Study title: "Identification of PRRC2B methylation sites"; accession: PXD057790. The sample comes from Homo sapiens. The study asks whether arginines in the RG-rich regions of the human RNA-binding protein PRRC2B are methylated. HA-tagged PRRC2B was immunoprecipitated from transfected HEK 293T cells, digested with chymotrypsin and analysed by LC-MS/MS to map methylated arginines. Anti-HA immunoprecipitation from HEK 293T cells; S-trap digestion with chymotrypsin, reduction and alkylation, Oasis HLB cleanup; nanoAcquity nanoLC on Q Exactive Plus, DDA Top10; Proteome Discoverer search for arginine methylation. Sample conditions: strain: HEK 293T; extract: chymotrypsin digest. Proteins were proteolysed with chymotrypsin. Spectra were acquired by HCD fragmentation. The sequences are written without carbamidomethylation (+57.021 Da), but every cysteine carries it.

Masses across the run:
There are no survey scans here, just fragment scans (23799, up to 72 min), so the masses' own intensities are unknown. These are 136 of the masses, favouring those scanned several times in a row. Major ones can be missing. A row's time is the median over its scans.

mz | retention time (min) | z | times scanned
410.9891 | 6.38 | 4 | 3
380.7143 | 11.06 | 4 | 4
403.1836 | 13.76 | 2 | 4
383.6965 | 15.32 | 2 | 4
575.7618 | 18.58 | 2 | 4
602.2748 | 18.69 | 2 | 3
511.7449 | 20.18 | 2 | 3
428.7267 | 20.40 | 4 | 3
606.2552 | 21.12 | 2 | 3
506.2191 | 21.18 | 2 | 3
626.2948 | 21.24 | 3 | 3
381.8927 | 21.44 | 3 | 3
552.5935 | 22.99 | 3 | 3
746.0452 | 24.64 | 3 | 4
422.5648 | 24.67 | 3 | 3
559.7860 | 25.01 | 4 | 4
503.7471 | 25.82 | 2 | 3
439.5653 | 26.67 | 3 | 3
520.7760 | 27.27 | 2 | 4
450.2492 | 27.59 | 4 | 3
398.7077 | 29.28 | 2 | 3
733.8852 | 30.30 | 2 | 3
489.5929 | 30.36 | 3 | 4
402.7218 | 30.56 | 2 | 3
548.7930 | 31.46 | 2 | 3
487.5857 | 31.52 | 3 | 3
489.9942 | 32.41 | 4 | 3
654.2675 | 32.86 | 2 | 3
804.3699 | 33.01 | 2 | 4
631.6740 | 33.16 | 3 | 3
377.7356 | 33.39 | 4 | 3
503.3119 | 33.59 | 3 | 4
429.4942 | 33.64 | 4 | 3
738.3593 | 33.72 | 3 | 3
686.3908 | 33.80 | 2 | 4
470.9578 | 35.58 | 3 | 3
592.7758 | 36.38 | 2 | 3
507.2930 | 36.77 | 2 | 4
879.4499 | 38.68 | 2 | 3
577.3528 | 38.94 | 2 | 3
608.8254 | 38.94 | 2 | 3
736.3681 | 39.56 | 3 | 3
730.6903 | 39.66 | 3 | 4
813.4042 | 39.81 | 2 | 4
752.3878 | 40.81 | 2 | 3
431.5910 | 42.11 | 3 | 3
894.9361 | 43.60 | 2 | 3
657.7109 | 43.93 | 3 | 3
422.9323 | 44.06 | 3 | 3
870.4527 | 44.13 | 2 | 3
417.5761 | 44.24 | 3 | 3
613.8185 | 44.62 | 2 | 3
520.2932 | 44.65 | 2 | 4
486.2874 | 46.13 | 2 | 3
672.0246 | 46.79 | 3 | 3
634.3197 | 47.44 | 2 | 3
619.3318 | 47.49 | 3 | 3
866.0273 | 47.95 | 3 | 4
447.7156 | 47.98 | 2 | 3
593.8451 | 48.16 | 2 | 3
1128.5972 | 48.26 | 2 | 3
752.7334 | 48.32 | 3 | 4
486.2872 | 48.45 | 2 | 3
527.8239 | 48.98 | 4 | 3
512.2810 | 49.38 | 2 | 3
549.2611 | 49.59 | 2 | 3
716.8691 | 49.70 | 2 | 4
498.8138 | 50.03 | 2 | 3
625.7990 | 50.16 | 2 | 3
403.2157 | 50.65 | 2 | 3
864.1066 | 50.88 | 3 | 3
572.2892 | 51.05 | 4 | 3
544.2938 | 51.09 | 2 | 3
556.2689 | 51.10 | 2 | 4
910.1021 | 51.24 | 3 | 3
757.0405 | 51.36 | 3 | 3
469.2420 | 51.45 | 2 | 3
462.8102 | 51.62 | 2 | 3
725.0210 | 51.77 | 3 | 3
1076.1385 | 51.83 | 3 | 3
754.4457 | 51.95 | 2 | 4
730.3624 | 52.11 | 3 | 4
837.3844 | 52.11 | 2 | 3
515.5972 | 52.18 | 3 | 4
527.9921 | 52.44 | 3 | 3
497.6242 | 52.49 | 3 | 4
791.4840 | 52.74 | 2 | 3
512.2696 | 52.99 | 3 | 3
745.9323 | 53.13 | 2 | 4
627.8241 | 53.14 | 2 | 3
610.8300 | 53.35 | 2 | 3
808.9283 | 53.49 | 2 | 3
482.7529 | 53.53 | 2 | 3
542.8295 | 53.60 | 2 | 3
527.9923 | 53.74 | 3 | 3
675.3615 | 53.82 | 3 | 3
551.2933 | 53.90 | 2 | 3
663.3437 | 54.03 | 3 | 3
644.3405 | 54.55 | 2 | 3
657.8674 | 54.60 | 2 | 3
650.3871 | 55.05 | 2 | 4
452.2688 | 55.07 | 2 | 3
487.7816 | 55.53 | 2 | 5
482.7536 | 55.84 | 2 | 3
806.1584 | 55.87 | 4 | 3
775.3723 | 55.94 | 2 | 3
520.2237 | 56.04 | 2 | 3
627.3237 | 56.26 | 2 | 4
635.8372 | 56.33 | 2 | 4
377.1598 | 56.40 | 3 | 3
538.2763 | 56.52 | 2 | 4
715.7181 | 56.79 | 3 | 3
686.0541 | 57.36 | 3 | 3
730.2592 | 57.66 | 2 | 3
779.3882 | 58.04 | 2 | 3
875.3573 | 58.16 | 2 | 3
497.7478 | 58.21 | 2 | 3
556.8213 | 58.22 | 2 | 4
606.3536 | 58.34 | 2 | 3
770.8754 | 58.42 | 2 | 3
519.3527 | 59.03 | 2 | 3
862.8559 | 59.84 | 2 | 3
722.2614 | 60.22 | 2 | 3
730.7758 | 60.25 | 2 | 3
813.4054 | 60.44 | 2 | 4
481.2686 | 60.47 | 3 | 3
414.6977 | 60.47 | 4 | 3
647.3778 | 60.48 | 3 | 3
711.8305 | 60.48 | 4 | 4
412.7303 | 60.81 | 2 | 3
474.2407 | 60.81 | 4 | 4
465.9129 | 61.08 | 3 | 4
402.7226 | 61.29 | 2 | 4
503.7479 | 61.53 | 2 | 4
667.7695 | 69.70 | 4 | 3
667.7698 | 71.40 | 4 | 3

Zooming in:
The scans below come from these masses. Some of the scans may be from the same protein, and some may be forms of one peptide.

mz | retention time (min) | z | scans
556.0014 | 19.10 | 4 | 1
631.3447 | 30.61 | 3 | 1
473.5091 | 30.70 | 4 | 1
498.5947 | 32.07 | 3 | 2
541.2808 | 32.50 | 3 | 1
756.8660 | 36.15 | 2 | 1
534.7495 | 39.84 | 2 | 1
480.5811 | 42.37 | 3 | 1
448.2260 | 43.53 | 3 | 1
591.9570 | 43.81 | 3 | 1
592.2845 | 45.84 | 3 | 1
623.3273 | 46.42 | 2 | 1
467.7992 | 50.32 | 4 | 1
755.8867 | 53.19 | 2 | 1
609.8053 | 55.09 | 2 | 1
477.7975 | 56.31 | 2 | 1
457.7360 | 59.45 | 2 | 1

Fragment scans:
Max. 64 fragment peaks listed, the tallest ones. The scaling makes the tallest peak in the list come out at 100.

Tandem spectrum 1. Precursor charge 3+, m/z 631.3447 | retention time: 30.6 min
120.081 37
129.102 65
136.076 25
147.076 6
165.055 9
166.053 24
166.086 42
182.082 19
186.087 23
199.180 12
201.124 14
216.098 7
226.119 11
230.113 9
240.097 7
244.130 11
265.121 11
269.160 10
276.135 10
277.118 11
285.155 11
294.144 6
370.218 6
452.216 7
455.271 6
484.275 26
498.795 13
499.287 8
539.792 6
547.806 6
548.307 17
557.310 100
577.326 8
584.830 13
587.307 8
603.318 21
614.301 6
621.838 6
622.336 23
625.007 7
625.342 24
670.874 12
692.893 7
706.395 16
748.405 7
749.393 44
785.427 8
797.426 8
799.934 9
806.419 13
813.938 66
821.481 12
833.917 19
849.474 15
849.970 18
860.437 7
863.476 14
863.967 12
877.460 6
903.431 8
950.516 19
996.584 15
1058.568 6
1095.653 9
Labelled peaks: y1 = 166.09 | b11²⁺ = 584.83 | b13²⁺ = 670.87 | b14²⁺ = 706.40 | b16²⁺ = 785.43 | b17²⁺ = 813.94 | b18²⁺ = 863.48 | b15-NH3²⁺ = 748.41 | parent-H2O³⁺ = 625.01 | int GTG = 216.10 | int TAA-H2O = 226.12 | int ATG = 230.11 | int TAA = 244.13 | imm F = 120.08 | parent-H2O³⁺ iso1 = 625.34
Peptide call: RLQKRGTGGVDTAATGGVF with an M+1 precursor
Estimated confidence: fairly confident, 90%

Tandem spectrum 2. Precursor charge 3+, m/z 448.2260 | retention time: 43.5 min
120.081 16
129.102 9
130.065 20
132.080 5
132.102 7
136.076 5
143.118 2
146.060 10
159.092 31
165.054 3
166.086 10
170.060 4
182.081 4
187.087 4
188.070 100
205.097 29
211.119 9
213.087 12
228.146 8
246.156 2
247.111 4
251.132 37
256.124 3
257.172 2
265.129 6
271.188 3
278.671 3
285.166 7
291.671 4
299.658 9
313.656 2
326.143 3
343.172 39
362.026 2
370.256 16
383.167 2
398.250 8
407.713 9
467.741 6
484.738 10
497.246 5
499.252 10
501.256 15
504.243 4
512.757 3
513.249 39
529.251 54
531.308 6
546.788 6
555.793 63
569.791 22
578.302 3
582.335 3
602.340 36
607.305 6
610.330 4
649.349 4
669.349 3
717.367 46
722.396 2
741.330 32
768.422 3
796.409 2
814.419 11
Labelled peaks: y1 = 205.10 | y4 = 531.31 | y5 = 602.34 | y6 = 717.37 | y7 = 814.42 | y7²⁺ = 407.71 | b2 = 228.15 | b3 = 343.17 | b4 = 529.25 | b4²⁺ = 265.13 | b5²⁺ = 313.66 | b6 = 741.33 | b8²⁺ = 484.74 | b9²⁺ = 513.25 | b10²⁺ = 569.79 | y1-H2O = 187.09 | y7-H2O = 796.41 | b2-NH3 = 211.12 | b3-NH3 = 326.14 | b4-H2O²⁺ = 256.12 | b9-H2O²⁺ = 504.24 | a4 = 501.26 | int PD = 213.09 | int ARG = 285.17 | int ARGI = 398.25 | int PDARG = 497.25 | int PDARGI = 610.33 | imm W = 159.09
Peptide call: ARDWPDARGIW
Estimated confidence: confident, 99%

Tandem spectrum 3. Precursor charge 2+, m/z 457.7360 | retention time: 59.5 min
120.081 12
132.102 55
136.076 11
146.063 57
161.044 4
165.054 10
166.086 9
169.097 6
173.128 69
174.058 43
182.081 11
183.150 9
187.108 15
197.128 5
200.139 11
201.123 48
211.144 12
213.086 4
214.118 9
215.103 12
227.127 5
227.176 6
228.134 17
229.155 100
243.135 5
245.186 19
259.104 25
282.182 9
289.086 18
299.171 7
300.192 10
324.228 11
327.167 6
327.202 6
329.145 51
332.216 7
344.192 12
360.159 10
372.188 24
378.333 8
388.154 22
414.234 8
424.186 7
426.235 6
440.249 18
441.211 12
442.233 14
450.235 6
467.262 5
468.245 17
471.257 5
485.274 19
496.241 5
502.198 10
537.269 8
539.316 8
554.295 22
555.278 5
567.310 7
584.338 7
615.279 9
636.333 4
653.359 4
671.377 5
Labelled peaks: y1 = 132.10 | y2 = 229.16 | y3 = 300.19 | b1 = 174.06 | b2 = 289.09 | b3 = 388.15 | b4 = 502.20 | b5 = 615.28 | y2-H2O = 211.14 | y3-H2O = 282.18 | a1 = 146.06 | a3 = 360.16 | int NIA = 299.17 | int VNI = 327.20 | int DVN = 329.15 | int DVNI = 442.23
Peptide call: [+42.0106]-MDVNIAPL
Estimated confidence: confident, 99%

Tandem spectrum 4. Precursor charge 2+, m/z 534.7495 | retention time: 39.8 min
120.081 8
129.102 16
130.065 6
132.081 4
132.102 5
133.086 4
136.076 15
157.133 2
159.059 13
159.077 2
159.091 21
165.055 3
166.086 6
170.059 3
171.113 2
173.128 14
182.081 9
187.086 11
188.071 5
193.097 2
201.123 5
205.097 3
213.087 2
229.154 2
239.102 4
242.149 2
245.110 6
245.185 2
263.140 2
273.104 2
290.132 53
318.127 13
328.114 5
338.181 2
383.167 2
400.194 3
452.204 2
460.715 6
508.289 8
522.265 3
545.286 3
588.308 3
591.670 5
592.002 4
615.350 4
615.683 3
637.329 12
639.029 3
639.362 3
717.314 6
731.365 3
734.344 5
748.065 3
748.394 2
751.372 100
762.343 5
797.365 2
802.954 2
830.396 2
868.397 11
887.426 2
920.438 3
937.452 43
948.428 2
Labelled peaks: y1 = 182.08 | y2 = 239.10 | y4 = 508.29 | y5 = 637.33 | y6 = 751.37 | y7 = 937.45 | b2 = 318.13 | b5 = 717.31 | b6 = 830.40 | b7 = 887.43 | y6-NH3 = 734.34 | y7-NH3²⁺ = 460.72 | a2 = 290.13 | int LG = 171.11 | int NER = 400.19 | imm Y = 136.08 | imm W = 159.09
Peptide call: MWNERLGY
Estimated confidence: confident, 99%

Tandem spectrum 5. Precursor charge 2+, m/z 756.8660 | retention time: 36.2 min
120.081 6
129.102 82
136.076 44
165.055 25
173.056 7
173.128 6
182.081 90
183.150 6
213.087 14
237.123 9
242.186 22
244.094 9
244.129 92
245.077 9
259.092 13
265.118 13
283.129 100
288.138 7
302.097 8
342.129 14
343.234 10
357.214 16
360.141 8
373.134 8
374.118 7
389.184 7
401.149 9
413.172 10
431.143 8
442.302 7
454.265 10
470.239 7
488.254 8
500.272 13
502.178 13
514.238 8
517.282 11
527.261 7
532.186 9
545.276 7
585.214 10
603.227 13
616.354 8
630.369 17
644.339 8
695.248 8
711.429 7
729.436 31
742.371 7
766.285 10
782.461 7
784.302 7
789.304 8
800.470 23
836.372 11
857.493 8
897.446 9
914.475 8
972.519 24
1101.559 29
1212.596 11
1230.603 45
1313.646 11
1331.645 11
Labelled peaks: y1 = 182.08 | y2 = 283.13 | y7 = 784.30 | b2 = 242.19 | b3 = 343.23 | b4 = 442.30 | b6 = 630.37 | b7 = 729.44 | b8 = 800.47 | b9 = 857.49 | b10 = 972.52 | b11 = 1101.56 | b12 = 1230.60 | b13 = 1331.65 | y2-H2O = 265.12 | y6-H2O = 695.25 | y7-H2O = 766.29 | b7-H2O = 711.43 | b8-H2O = 782.46 | b12-H2O = 1212.60 | b13-H2O = 1313.65 | int GD = 173.06 | int AGD = 244.09 | int DE = 245.08 | int EE = 259.09 | int VGM = 288.14 | int GDE = 302.10 | int EET-H2O = 342.13 | int EET = 360.14 | int AGDE = 373.13 | int DEE = 374.12 | int TVGM = 389.18 | int GDEE = 431.14 | imm Y = 136.08
Peptide call: IKTVGMVAGDEETY
Estimated confidence: confident, 99%

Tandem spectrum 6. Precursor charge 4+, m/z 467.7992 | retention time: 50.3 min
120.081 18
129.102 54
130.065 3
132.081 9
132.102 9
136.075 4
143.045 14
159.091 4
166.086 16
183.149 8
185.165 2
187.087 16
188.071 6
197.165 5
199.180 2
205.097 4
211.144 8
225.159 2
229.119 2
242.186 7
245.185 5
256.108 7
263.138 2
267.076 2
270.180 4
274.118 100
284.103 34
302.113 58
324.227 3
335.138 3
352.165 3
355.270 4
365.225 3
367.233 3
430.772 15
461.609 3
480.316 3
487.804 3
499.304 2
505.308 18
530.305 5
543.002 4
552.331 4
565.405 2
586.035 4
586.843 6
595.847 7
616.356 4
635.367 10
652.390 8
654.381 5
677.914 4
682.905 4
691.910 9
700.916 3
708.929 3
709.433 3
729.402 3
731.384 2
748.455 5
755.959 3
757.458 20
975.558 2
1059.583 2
Labelled peaks: y1 = 132.10 | y2 = 245.19 | y7²⁺ = 430.77 | y8 = 975.56 | y9²⁺ = 552.33 | y10²⁺ = 595.85 | y11²⁺ = 652.39 | y12²⁺ = 708.93 | y13²⁺ = 757.46 | y13³⁺ = 505.31 | y14³⁺ = 543.00 | b2 = 242.19 | b3 = 355.27 | b5 = 565.41 | b13²⁺ = 748.46 | b13³⁺ = 499.30 | y10-H2O²⁺ = 586.84 | b2-NH3 = 225.16 | int LPL = 324.23 | int PLLSKD = 654.38 | imm F = 120.08 | y12²⁺ iso1 = 709.43
Peptide call: IKLPLLSKDSRFPKIL
Estimated confidence: confident, 99%

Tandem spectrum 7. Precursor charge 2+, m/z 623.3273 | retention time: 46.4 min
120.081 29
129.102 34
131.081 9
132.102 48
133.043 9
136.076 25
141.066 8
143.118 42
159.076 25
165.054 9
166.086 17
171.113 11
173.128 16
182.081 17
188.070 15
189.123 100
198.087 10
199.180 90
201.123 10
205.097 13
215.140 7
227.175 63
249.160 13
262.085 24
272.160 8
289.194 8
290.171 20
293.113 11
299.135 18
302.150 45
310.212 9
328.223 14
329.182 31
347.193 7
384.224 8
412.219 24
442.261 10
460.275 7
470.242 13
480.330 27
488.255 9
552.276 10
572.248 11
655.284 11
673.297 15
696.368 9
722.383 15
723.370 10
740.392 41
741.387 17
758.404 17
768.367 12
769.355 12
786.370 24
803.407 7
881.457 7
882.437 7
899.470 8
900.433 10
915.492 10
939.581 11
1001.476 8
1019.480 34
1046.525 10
Labelled peaks: y1 = 132.10 | y2 = 189.12 | y3 = 290.17 | y4 = 347.19 | y5 = 460.28 | y8 = 758.40 | y10 = 1019.48 | b2 = 227.18 | b3 = 328.22 | b4 = 488.26 | b8 = 899.47 | y2-H2O = 171.11 | y3-H2O = 272.16 | y4-H2O = 329.18 | y5-H2O = 442.26 | y8-H2O = 740.39 | y10-H2O = 1001.48 | b3-H2O = 310.21 | b4-H2O = 470.24 | b7-H2O = 768.37 | b7-NH3 = 769.36 | b8-H2O = 881.46 | b8-NH3 = 882.44 | a2 = 199.18 | int GT-CO = 131.08 | int GT-H2O = 141.07 | int GT = 159.08 | int LT = 215.14 | int TC = 262.09 | int PSN = 299.14 | int PSNL = 412.22 | imm C(cam) = 133.04
Peptide call: ILTCPSNLGTGL
Estimated confidence: confident, 99%

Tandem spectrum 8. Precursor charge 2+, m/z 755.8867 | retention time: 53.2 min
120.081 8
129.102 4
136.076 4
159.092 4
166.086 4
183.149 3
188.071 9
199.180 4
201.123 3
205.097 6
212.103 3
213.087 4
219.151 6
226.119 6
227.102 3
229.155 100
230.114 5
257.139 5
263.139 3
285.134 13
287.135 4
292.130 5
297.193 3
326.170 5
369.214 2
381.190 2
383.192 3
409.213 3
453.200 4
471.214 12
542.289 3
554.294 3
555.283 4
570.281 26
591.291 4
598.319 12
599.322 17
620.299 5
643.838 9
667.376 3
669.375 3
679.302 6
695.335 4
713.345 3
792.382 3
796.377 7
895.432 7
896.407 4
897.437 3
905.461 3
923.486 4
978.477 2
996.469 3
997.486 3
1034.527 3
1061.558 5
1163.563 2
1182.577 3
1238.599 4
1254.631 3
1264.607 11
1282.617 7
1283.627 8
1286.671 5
Labelled peaks: y2 = 229.16 | b2 = 285.13 | b3 = 471.21 | b4 = 570.28 | b6 = 796.38 | b10²⁺ = 591.29 | b11 = 1282.62 | y4-H2O = 369.21 | y6-H2O = 598.32 | y9-H2O = 923.49 | b3-H2O = 453.20 | b8-H2O = 978.48 | b10-H2O = 1163.56 | b11-H2O = 1264.61 | a2 = 257.14 | a4 = 542.29 | a11 = 1254.63 | int VT = 201.12 | int TQ-H2O = 212.10 | int PE = 227.10 | int TQ = 230.11 | int TQG = 287.14 | int VPE = 326.17 | imm F = 120.08 | imm W = 159.09 | b11 iso1 = 1283.63
Peptide call: HFWVPEVTQGTPL
Estimated confidence: confident, 99%

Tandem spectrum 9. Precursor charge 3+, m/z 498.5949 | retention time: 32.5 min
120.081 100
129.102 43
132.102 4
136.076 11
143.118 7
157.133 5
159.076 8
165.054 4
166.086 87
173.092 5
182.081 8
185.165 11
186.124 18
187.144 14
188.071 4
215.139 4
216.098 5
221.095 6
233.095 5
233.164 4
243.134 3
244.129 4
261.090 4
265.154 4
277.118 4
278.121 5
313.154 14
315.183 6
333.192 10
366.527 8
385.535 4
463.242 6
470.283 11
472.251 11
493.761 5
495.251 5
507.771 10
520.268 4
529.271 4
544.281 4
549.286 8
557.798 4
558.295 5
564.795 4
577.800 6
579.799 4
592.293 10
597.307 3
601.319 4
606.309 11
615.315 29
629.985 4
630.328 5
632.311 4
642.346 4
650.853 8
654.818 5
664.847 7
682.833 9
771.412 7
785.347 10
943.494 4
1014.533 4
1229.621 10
Labelled peaks: y1 = 166.09 | y2 = 265.15 | b8 = 771.41 | b10 = 943.49 | b10²⁺ = 472.25 | b11 = 1014.53 | b11²⁺ = 507.77 | b12²⁺ = 558.30 | b14 = 1229.62 | b14²⁺ = 615.32 | b15²⁺ = 664.85 | b10-H2O²⁺ = 463.24 | b12-H2O²⁺ = 549.29 | b13-H2O²⁺ = 577.80 | b14-H2O²⁺ = 606.31 | int GT = 159.08 | int TA = 173.09 | int GTG = 216.10 | int TAA = 244.13 | imm F = 120.08
Peptide call: KRGTGGVDTAATGGVF
Estimated confidence: fairly confident, 90%

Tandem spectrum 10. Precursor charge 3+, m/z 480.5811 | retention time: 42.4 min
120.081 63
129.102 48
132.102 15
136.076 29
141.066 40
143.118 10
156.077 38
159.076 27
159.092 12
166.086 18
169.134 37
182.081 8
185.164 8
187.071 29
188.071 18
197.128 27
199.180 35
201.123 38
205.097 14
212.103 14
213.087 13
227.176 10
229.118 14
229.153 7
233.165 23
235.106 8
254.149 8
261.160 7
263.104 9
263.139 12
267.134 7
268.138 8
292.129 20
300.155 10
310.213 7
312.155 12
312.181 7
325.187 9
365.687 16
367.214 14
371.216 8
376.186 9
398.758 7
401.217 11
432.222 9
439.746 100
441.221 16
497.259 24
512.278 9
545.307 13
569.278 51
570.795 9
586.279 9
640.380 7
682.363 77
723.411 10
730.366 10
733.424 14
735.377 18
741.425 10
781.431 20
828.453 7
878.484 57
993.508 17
Labelled peaks: y1 = 156.08 | y2 = 312.18 | y3 = 441.22 | y4 = 569.28 | y5 = 682.36 | y6 = 781.43 | y7 = 878.48 | y7²⁺ = 439.75 | y8 = 993.51 | y8²⁺ = 497.26 | y9²⁺ = 570.80 | b2 = 187.07 | b3 = 300.16 | a2 = 159.08 | int PV-CO = 169.13 | int PV = 197.13 | int DL-CO = 201.12 | int DP = 213.09 | int DL = 229.12 | int LF-CO = 233.17 | int FD-CO = 235.11 | int LF = 261.16 | int FD = 263.10 | int PVI = 310.21 | int DPV = 312.16 | int DLF = 376.19 | int PVIQER = 723.41 | imm F = 120.08
Peptide call: ADLFDPVIQERH
Estimated confidence: confident, 99%

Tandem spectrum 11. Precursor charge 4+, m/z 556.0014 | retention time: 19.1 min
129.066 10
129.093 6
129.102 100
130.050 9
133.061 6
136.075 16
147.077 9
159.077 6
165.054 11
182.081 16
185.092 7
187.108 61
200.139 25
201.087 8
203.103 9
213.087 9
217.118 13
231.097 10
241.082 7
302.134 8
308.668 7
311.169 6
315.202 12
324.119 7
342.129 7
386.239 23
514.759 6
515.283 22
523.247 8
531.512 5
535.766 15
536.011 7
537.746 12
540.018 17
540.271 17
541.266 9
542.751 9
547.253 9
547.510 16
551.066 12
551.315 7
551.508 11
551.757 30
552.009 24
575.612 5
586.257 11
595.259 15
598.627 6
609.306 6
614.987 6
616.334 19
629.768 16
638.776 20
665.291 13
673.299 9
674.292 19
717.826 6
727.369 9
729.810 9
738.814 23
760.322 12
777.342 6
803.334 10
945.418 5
Labelled peaks: y2 = 187.11 | y3 = 315.20 | y4 = 386.24 | y5 = 515.28 | y6 = 616.33 | y6²⁺ = 308.67 | b2 = 129.07 | b6 = 586.26 | b8 = 760.32 | b11²⁺ = 537.75 | b12²⁺ = 595.26 | b13²⁺ = 638.78 | b14²⁺ = 674.29 | b15²⁺ = 738.81 | b16²⁺ = 803.33 | y7-H2O = 727.37 | y18-NH3²⁺ = 945.42 | b13-H2O²⁺ = 629.77 | b14-H2O²⁺ = 665.29 | b15-H2O²⁺ = 729.81 | int TEA = 302.13
Peptide call: GAEGRDSSKGEDSAEETEAKPA
Estimated confidence: fairly confident, 90%

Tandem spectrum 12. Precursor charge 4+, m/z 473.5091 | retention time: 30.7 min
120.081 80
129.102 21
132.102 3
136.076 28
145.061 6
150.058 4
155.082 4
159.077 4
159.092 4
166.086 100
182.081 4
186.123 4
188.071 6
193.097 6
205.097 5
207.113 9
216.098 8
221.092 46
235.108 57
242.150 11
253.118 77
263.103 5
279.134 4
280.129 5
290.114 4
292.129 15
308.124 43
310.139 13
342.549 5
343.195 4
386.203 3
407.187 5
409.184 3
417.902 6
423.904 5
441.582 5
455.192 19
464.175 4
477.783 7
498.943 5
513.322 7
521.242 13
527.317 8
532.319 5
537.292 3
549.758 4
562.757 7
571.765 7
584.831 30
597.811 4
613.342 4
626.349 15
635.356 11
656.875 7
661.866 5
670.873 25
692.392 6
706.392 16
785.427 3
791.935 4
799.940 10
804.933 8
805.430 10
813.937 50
Relative to scan 9, the neutral mass is about 397.24 Da heavier. The peaks in common include scan 9's y1. Moved by the same mass, divided by the ion's charge: that scan's b10²⁺ to 670.87 (b13²⁺ here), b11²⁺ to 706.39 (b14²⁺ here), b14²⁺ to 813.94 (b17²⁺ here).
Labelled peaks: y1 = 166.09 | b9²⁺ = 477.78 | b10²⁺ = 527.32 | b11²⁺ = 584.83 | b12²⁺ = 635.36 | b12³⁺ = 423.90 | b13²⁺ = 670.87 | b14²⁺ = 706.39 | b16²⁺ = 785.43 | b17²⁺ = 813.94 | b12-H2O²⁺ = 626.35 | b13-H2O²⁺ = 661.87 | b17-H2O²⁺ = 804.93 | b17-NH3²⁺ = 805.43 | int GT = 159.08 | int GTG = 216.10 | int LQ = 242.15 | imm F = 120.08
Peptide call: RLQKRGTGGVDTAATGGVF
Estimated confidence: confident, 98%

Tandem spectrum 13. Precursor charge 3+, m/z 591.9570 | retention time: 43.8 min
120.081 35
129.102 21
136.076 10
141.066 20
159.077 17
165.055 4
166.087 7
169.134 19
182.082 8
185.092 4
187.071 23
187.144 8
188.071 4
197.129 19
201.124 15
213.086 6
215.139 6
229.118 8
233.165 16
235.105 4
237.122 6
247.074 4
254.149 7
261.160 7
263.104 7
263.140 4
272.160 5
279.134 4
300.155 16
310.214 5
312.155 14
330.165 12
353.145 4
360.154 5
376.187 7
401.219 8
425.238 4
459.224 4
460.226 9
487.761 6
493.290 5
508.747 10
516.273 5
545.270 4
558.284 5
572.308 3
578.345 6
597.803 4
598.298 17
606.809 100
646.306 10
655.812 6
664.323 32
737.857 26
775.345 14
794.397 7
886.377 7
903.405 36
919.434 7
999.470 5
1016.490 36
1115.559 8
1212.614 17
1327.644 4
Against scan 10, this peptide measures about 334.13 Da heavier. The peaks in common include scan 10's b2 and b3. Shifted by that mass: scan 10's y2 to 646.31 (y5 here), y3 to 775.35 (y6 here), y4 to 903.41 (y7 here), y5 to 1016.49 (y8 here), y6 to 1115.56 (y9 here).
Labelled peaks: y1 = 182.08 | y3 = 353.15 | y5 = 646.31 | y6 = 775.35 | y7 = 903.41 | y8 = 1016.49 | y8²⁺ = 508.75 | y9 = 1115.56 | y9²⁺ = 558.28 | y10 = 1212.61 | y10²⁺ = 606.81 | y11 = 1327.64 | y11²⁺ = 664.32 | y12²⁺ = 737.86 | y13²⁺ = 794.40 | b2 = 187.07 | b3 = 300.16 | y7-NH3 = 886.38 | y8-NH3 = 999.47 | y10-H2O²⁺ = 597.80 | y10-NH3²⁺ = 598.30 | y11-NH3²⁺ = 655.81 | a2 = 159.08 | a3 = 272.16 | int PV-CO = 169.13 | int DP-CO = 185.09 | int PV = 197.13 | int DL-CO = 201.12 | int DP = 213.09 | int DL = 229.12 | int LF-CO = 233.17 | int FD-CO = 235.11 | int LF = 261.16 | int FD = 263.10 | int PVI = 310.21 | int DPV = 312.16 | int FDP = 360.15 | int DLF = 376.19 | int DPVI = 425.24 | int FDPV = 459.22 | imm F = 120.08 | imm Y = 136.08
Peptide call: ADLFDPVIQERHNGY
Estimated confidence: confident, 99%

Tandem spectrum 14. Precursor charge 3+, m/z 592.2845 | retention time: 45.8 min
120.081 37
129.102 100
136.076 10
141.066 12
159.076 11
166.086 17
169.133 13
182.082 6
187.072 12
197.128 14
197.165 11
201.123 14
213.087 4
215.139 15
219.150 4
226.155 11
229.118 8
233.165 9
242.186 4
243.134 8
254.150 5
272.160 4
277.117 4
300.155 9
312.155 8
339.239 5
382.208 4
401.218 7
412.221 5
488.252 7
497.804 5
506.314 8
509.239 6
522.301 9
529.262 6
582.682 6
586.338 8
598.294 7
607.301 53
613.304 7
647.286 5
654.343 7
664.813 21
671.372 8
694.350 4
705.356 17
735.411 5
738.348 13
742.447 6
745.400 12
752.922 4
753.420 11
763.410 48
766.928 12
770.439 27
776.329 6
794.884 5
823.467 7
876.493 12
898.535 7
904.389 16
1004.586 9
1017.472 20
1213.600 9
Against scan 13, the neutral mass is about 0.98 Da heavier. Shared peaks include that scan's b2, b3 and y1. Moved by the same mass, divided by the ion's charge: that scan's y5 to 647.29, y6 to 776.33, y7 to 904.39, y8 to 1017.47, y8²⁺ to 509.24.
Labelled peaks: y1 = 182.08 | y5 = 647.29 | y6 = 776.33 | y7 = 904.39 | y8 = 1017.47 | y8²⁺ = 509.24 | y10 = 1213.60 | y10²⁺ = 607.30 | y11²⁺ = 664.81 | y12²⁺ = 738.35 | y13²⁺ = 794.88 | b2 = 187.07 | b3 = 300.16 | y10-H2O²⁺ = 598.29 | a2 = 159.08 | a3 = 272.16 | int DPV = 312.16 | imm F = 120.08 | imm Y = 136.08
Peptide call: ADLFDPVIQERHN[+0.9840]GY
Estimated confidence: fairly confident, 95%

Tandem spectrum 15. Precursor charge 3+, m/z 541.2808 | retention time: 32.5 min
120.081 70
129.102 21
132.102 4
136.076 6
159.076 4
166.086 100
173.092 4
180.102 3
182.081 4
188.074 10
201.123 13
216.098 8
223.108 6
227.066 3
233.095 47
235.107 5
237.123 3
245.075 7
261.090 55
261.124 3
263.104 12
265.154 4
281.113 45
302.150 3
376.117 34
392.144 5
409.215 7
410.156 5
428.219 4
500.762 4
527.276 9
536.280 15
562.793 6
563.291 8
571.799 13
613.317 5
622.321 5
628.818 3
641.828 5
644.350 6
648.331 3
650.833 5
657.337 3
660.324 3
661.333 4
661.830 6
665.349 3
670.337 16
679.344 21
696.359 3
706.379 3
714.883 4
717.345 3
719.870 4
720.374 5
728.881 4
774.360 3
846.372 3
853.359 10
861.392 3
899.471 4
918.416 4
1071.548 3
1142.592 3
Relative to scan 9, this peptide measures about 128.06 Da heavier. The peaks in common include scan 9's y1 and y2. Shifted by that mass, divided by the ion's charge: scan 9's b8 to 899.47 (b9 here), b10 to 1071.55 (b11 here), b10²⁺ to 536.28 (b11²⁺ here), b11 to 1142.59 (b12 here), b11²⁺ to 571.80 (b12²⁺ here).
Labelled peaks: y1 = 166.09 | y2 = 265.15 | y7 = 622.32 | b9 = 899.47 | b10²⁺ = 500.76 | b11 = 1071.55 | b11²⁺ = 536.28 | b12 = 1142.59 | b12²⁺ = 571.80 | b14²⁺ = 650.83 | b15²⁺ = 679.34 | b16²⁺ = 728.88 | b2-H2O²⁺ = 120.08 | b11-H2O²⁺ = 527.28 | b12-H2O²⁺ = 562.79 | b12-NH3²⁺ = 563.29 | b13-H2O²⁺ = 613.32 | b14-H2O²⁺ = 641.83 | b15-H2O²⁺ = 670.34 | b16-H2O²⁺ = 719.87 | int GT = 159.08 | int TA = 173.09 | int GTG = 216.10 | b16-H2O²⁺ iso1 = 720.37
Peptide call: QKRGTGGVDTAATGGVF
Estimated confidence: fairly confident, 90%

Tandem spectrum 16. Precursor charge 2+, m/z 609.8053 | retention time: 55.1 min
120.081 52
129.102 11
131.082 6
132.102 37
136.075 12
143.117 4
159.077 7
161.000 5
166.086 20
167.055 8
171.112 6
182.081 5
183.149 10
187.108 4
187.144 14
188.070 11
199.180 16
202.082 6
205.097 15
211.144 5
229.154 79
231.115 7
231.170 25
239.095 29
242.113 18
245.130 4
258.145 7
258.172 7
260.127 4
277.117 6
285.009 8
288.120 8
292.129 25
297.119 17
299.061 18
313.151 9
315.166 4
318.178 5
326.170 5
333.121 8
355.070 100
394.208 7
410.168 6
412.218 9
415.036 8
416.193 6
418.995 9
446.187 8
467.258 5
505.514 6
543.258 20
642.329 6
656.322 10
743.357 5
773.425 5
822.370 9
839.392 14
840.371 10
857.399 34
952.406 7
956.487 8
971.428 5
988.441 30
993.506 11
Labelled peaks: y1 = 132.10 | y2 = 231.17 | y7 = 773.43 | b2 = 159.08 | b3 = 260.13 | b5 = 446.19 | b7 = 656.32 | b8 = 743.36 | b9 = 857.40 | b10 = 988.44 | b3-H2O = 242.11 | b4-H2O = 313.15 | b9-H2O = 839.39 | b9-NH3 = 840.37 | a2 = 131.08 | int TAD = 288.12 | int LSN = 315.17 | int DPL = 326.17 | int SNM = 333.12 | int PLSN = 412.22 | int PLSNM = 543.26 | int PLSNMV = 642.33
Peptide call: ASTADPLSNMVL
Estimated confidence: confident, 99%

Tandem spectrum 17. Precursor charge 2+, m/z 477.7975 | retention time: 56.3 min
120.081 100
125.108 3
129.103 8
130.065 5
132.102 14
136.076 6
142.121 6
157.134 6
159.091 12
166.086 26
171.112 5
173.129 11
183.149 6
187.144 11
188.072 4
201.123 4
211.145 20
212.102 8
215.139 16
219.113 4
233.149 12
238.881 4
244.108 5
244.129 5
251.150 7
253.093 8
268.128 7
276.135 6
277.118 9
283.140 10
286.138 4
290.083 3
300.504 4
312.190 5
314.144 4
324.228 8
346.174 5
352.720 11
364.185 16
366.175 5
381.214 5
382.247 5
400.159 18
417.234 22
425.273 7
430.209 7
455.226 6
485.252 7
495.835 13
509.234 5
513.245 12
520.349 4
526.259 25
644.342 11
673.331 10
Labelled peaks: y1 = 132.10 | y2 = 233.15 | y4 = 417.23 | b2 = 215.14 | b3 = 312.19 | b4 = 425.27 | b5-H2O = 520.35 | a2 = 187.14
Peptide call: LTPLIPSTL
Estimated confidence: confident, 99%

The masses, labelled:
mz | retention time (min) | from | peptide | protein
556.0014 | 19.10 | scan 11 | GAEGRDSSKGEDSAEETEAKPA | -
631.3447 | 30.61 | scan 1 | RLQKRGTGGVDTAATGGVF with an M+1 precursor | CKMT1A
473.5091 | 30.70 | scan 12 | RLQKRGTGGVDTAATGGVF | CKMT1A
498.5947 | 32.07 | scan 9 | KRGTGGVDTAATGGVF | CKMT1A
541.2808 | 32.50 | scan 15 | QKRGTGGVDTAATGGVF | CKMT1A
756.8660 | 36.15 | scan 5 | IKTVGMVAGDEETY | CKMT1A
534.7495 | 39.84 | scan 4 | MWNERLGY | CKMT1A (or a close relative)
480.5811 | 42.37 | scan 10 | ADLFDPVIQERH | CKMT1A
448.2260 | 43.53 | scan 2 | ARDWPDARGIW | CKMT1A (or a close relative)
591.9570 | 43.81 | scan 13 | ADLFDPVIQERHNGY | CKMT1A
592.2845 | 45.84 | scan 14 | ADLFDPVIQERHN[+0.9840]GY | CKMT1A
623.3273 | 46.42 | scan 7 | ILTCPSNLGTGL | CKMT1A (or a close relative)
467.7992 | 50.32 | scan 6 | IKLPLLSKDSRFPKIL | CKMT1A
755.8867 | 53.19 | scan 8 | HFWVPEVTQGTPL | MT-ND2
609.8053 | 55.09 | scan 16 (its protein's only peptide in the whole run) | ASTADPLSNMVL | NDUFS4 (rests on one peptide)
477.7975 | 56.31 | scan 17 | LTPLIPSTL | MT-ND2
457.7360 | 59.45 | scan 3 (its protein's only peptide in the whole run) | [+42.0106]-MDVNIAPL | ARL6IP5 (rests on one peptide)

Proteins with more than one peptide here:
- Scans 1, 2, 4, 5, 6, 7, 9, 10, 12, 13, 14 and 15: 10 peptides of Creatine kinase U-type, mitochondrial (CKMT1A, P12532). These scans cover residues 102-115, 119-133, 241-251, 305-324, 330-345 and 349-367 of its 417 residues. 3 of the peptides could also come from a close relative.
- Scans 8 and 17: 2 peptides of NADH-ubiquinone oxidoreductase chain 2 (MT-ND2, P03891). These scans cover residues 112-124 and 240-248 of its 347 residues.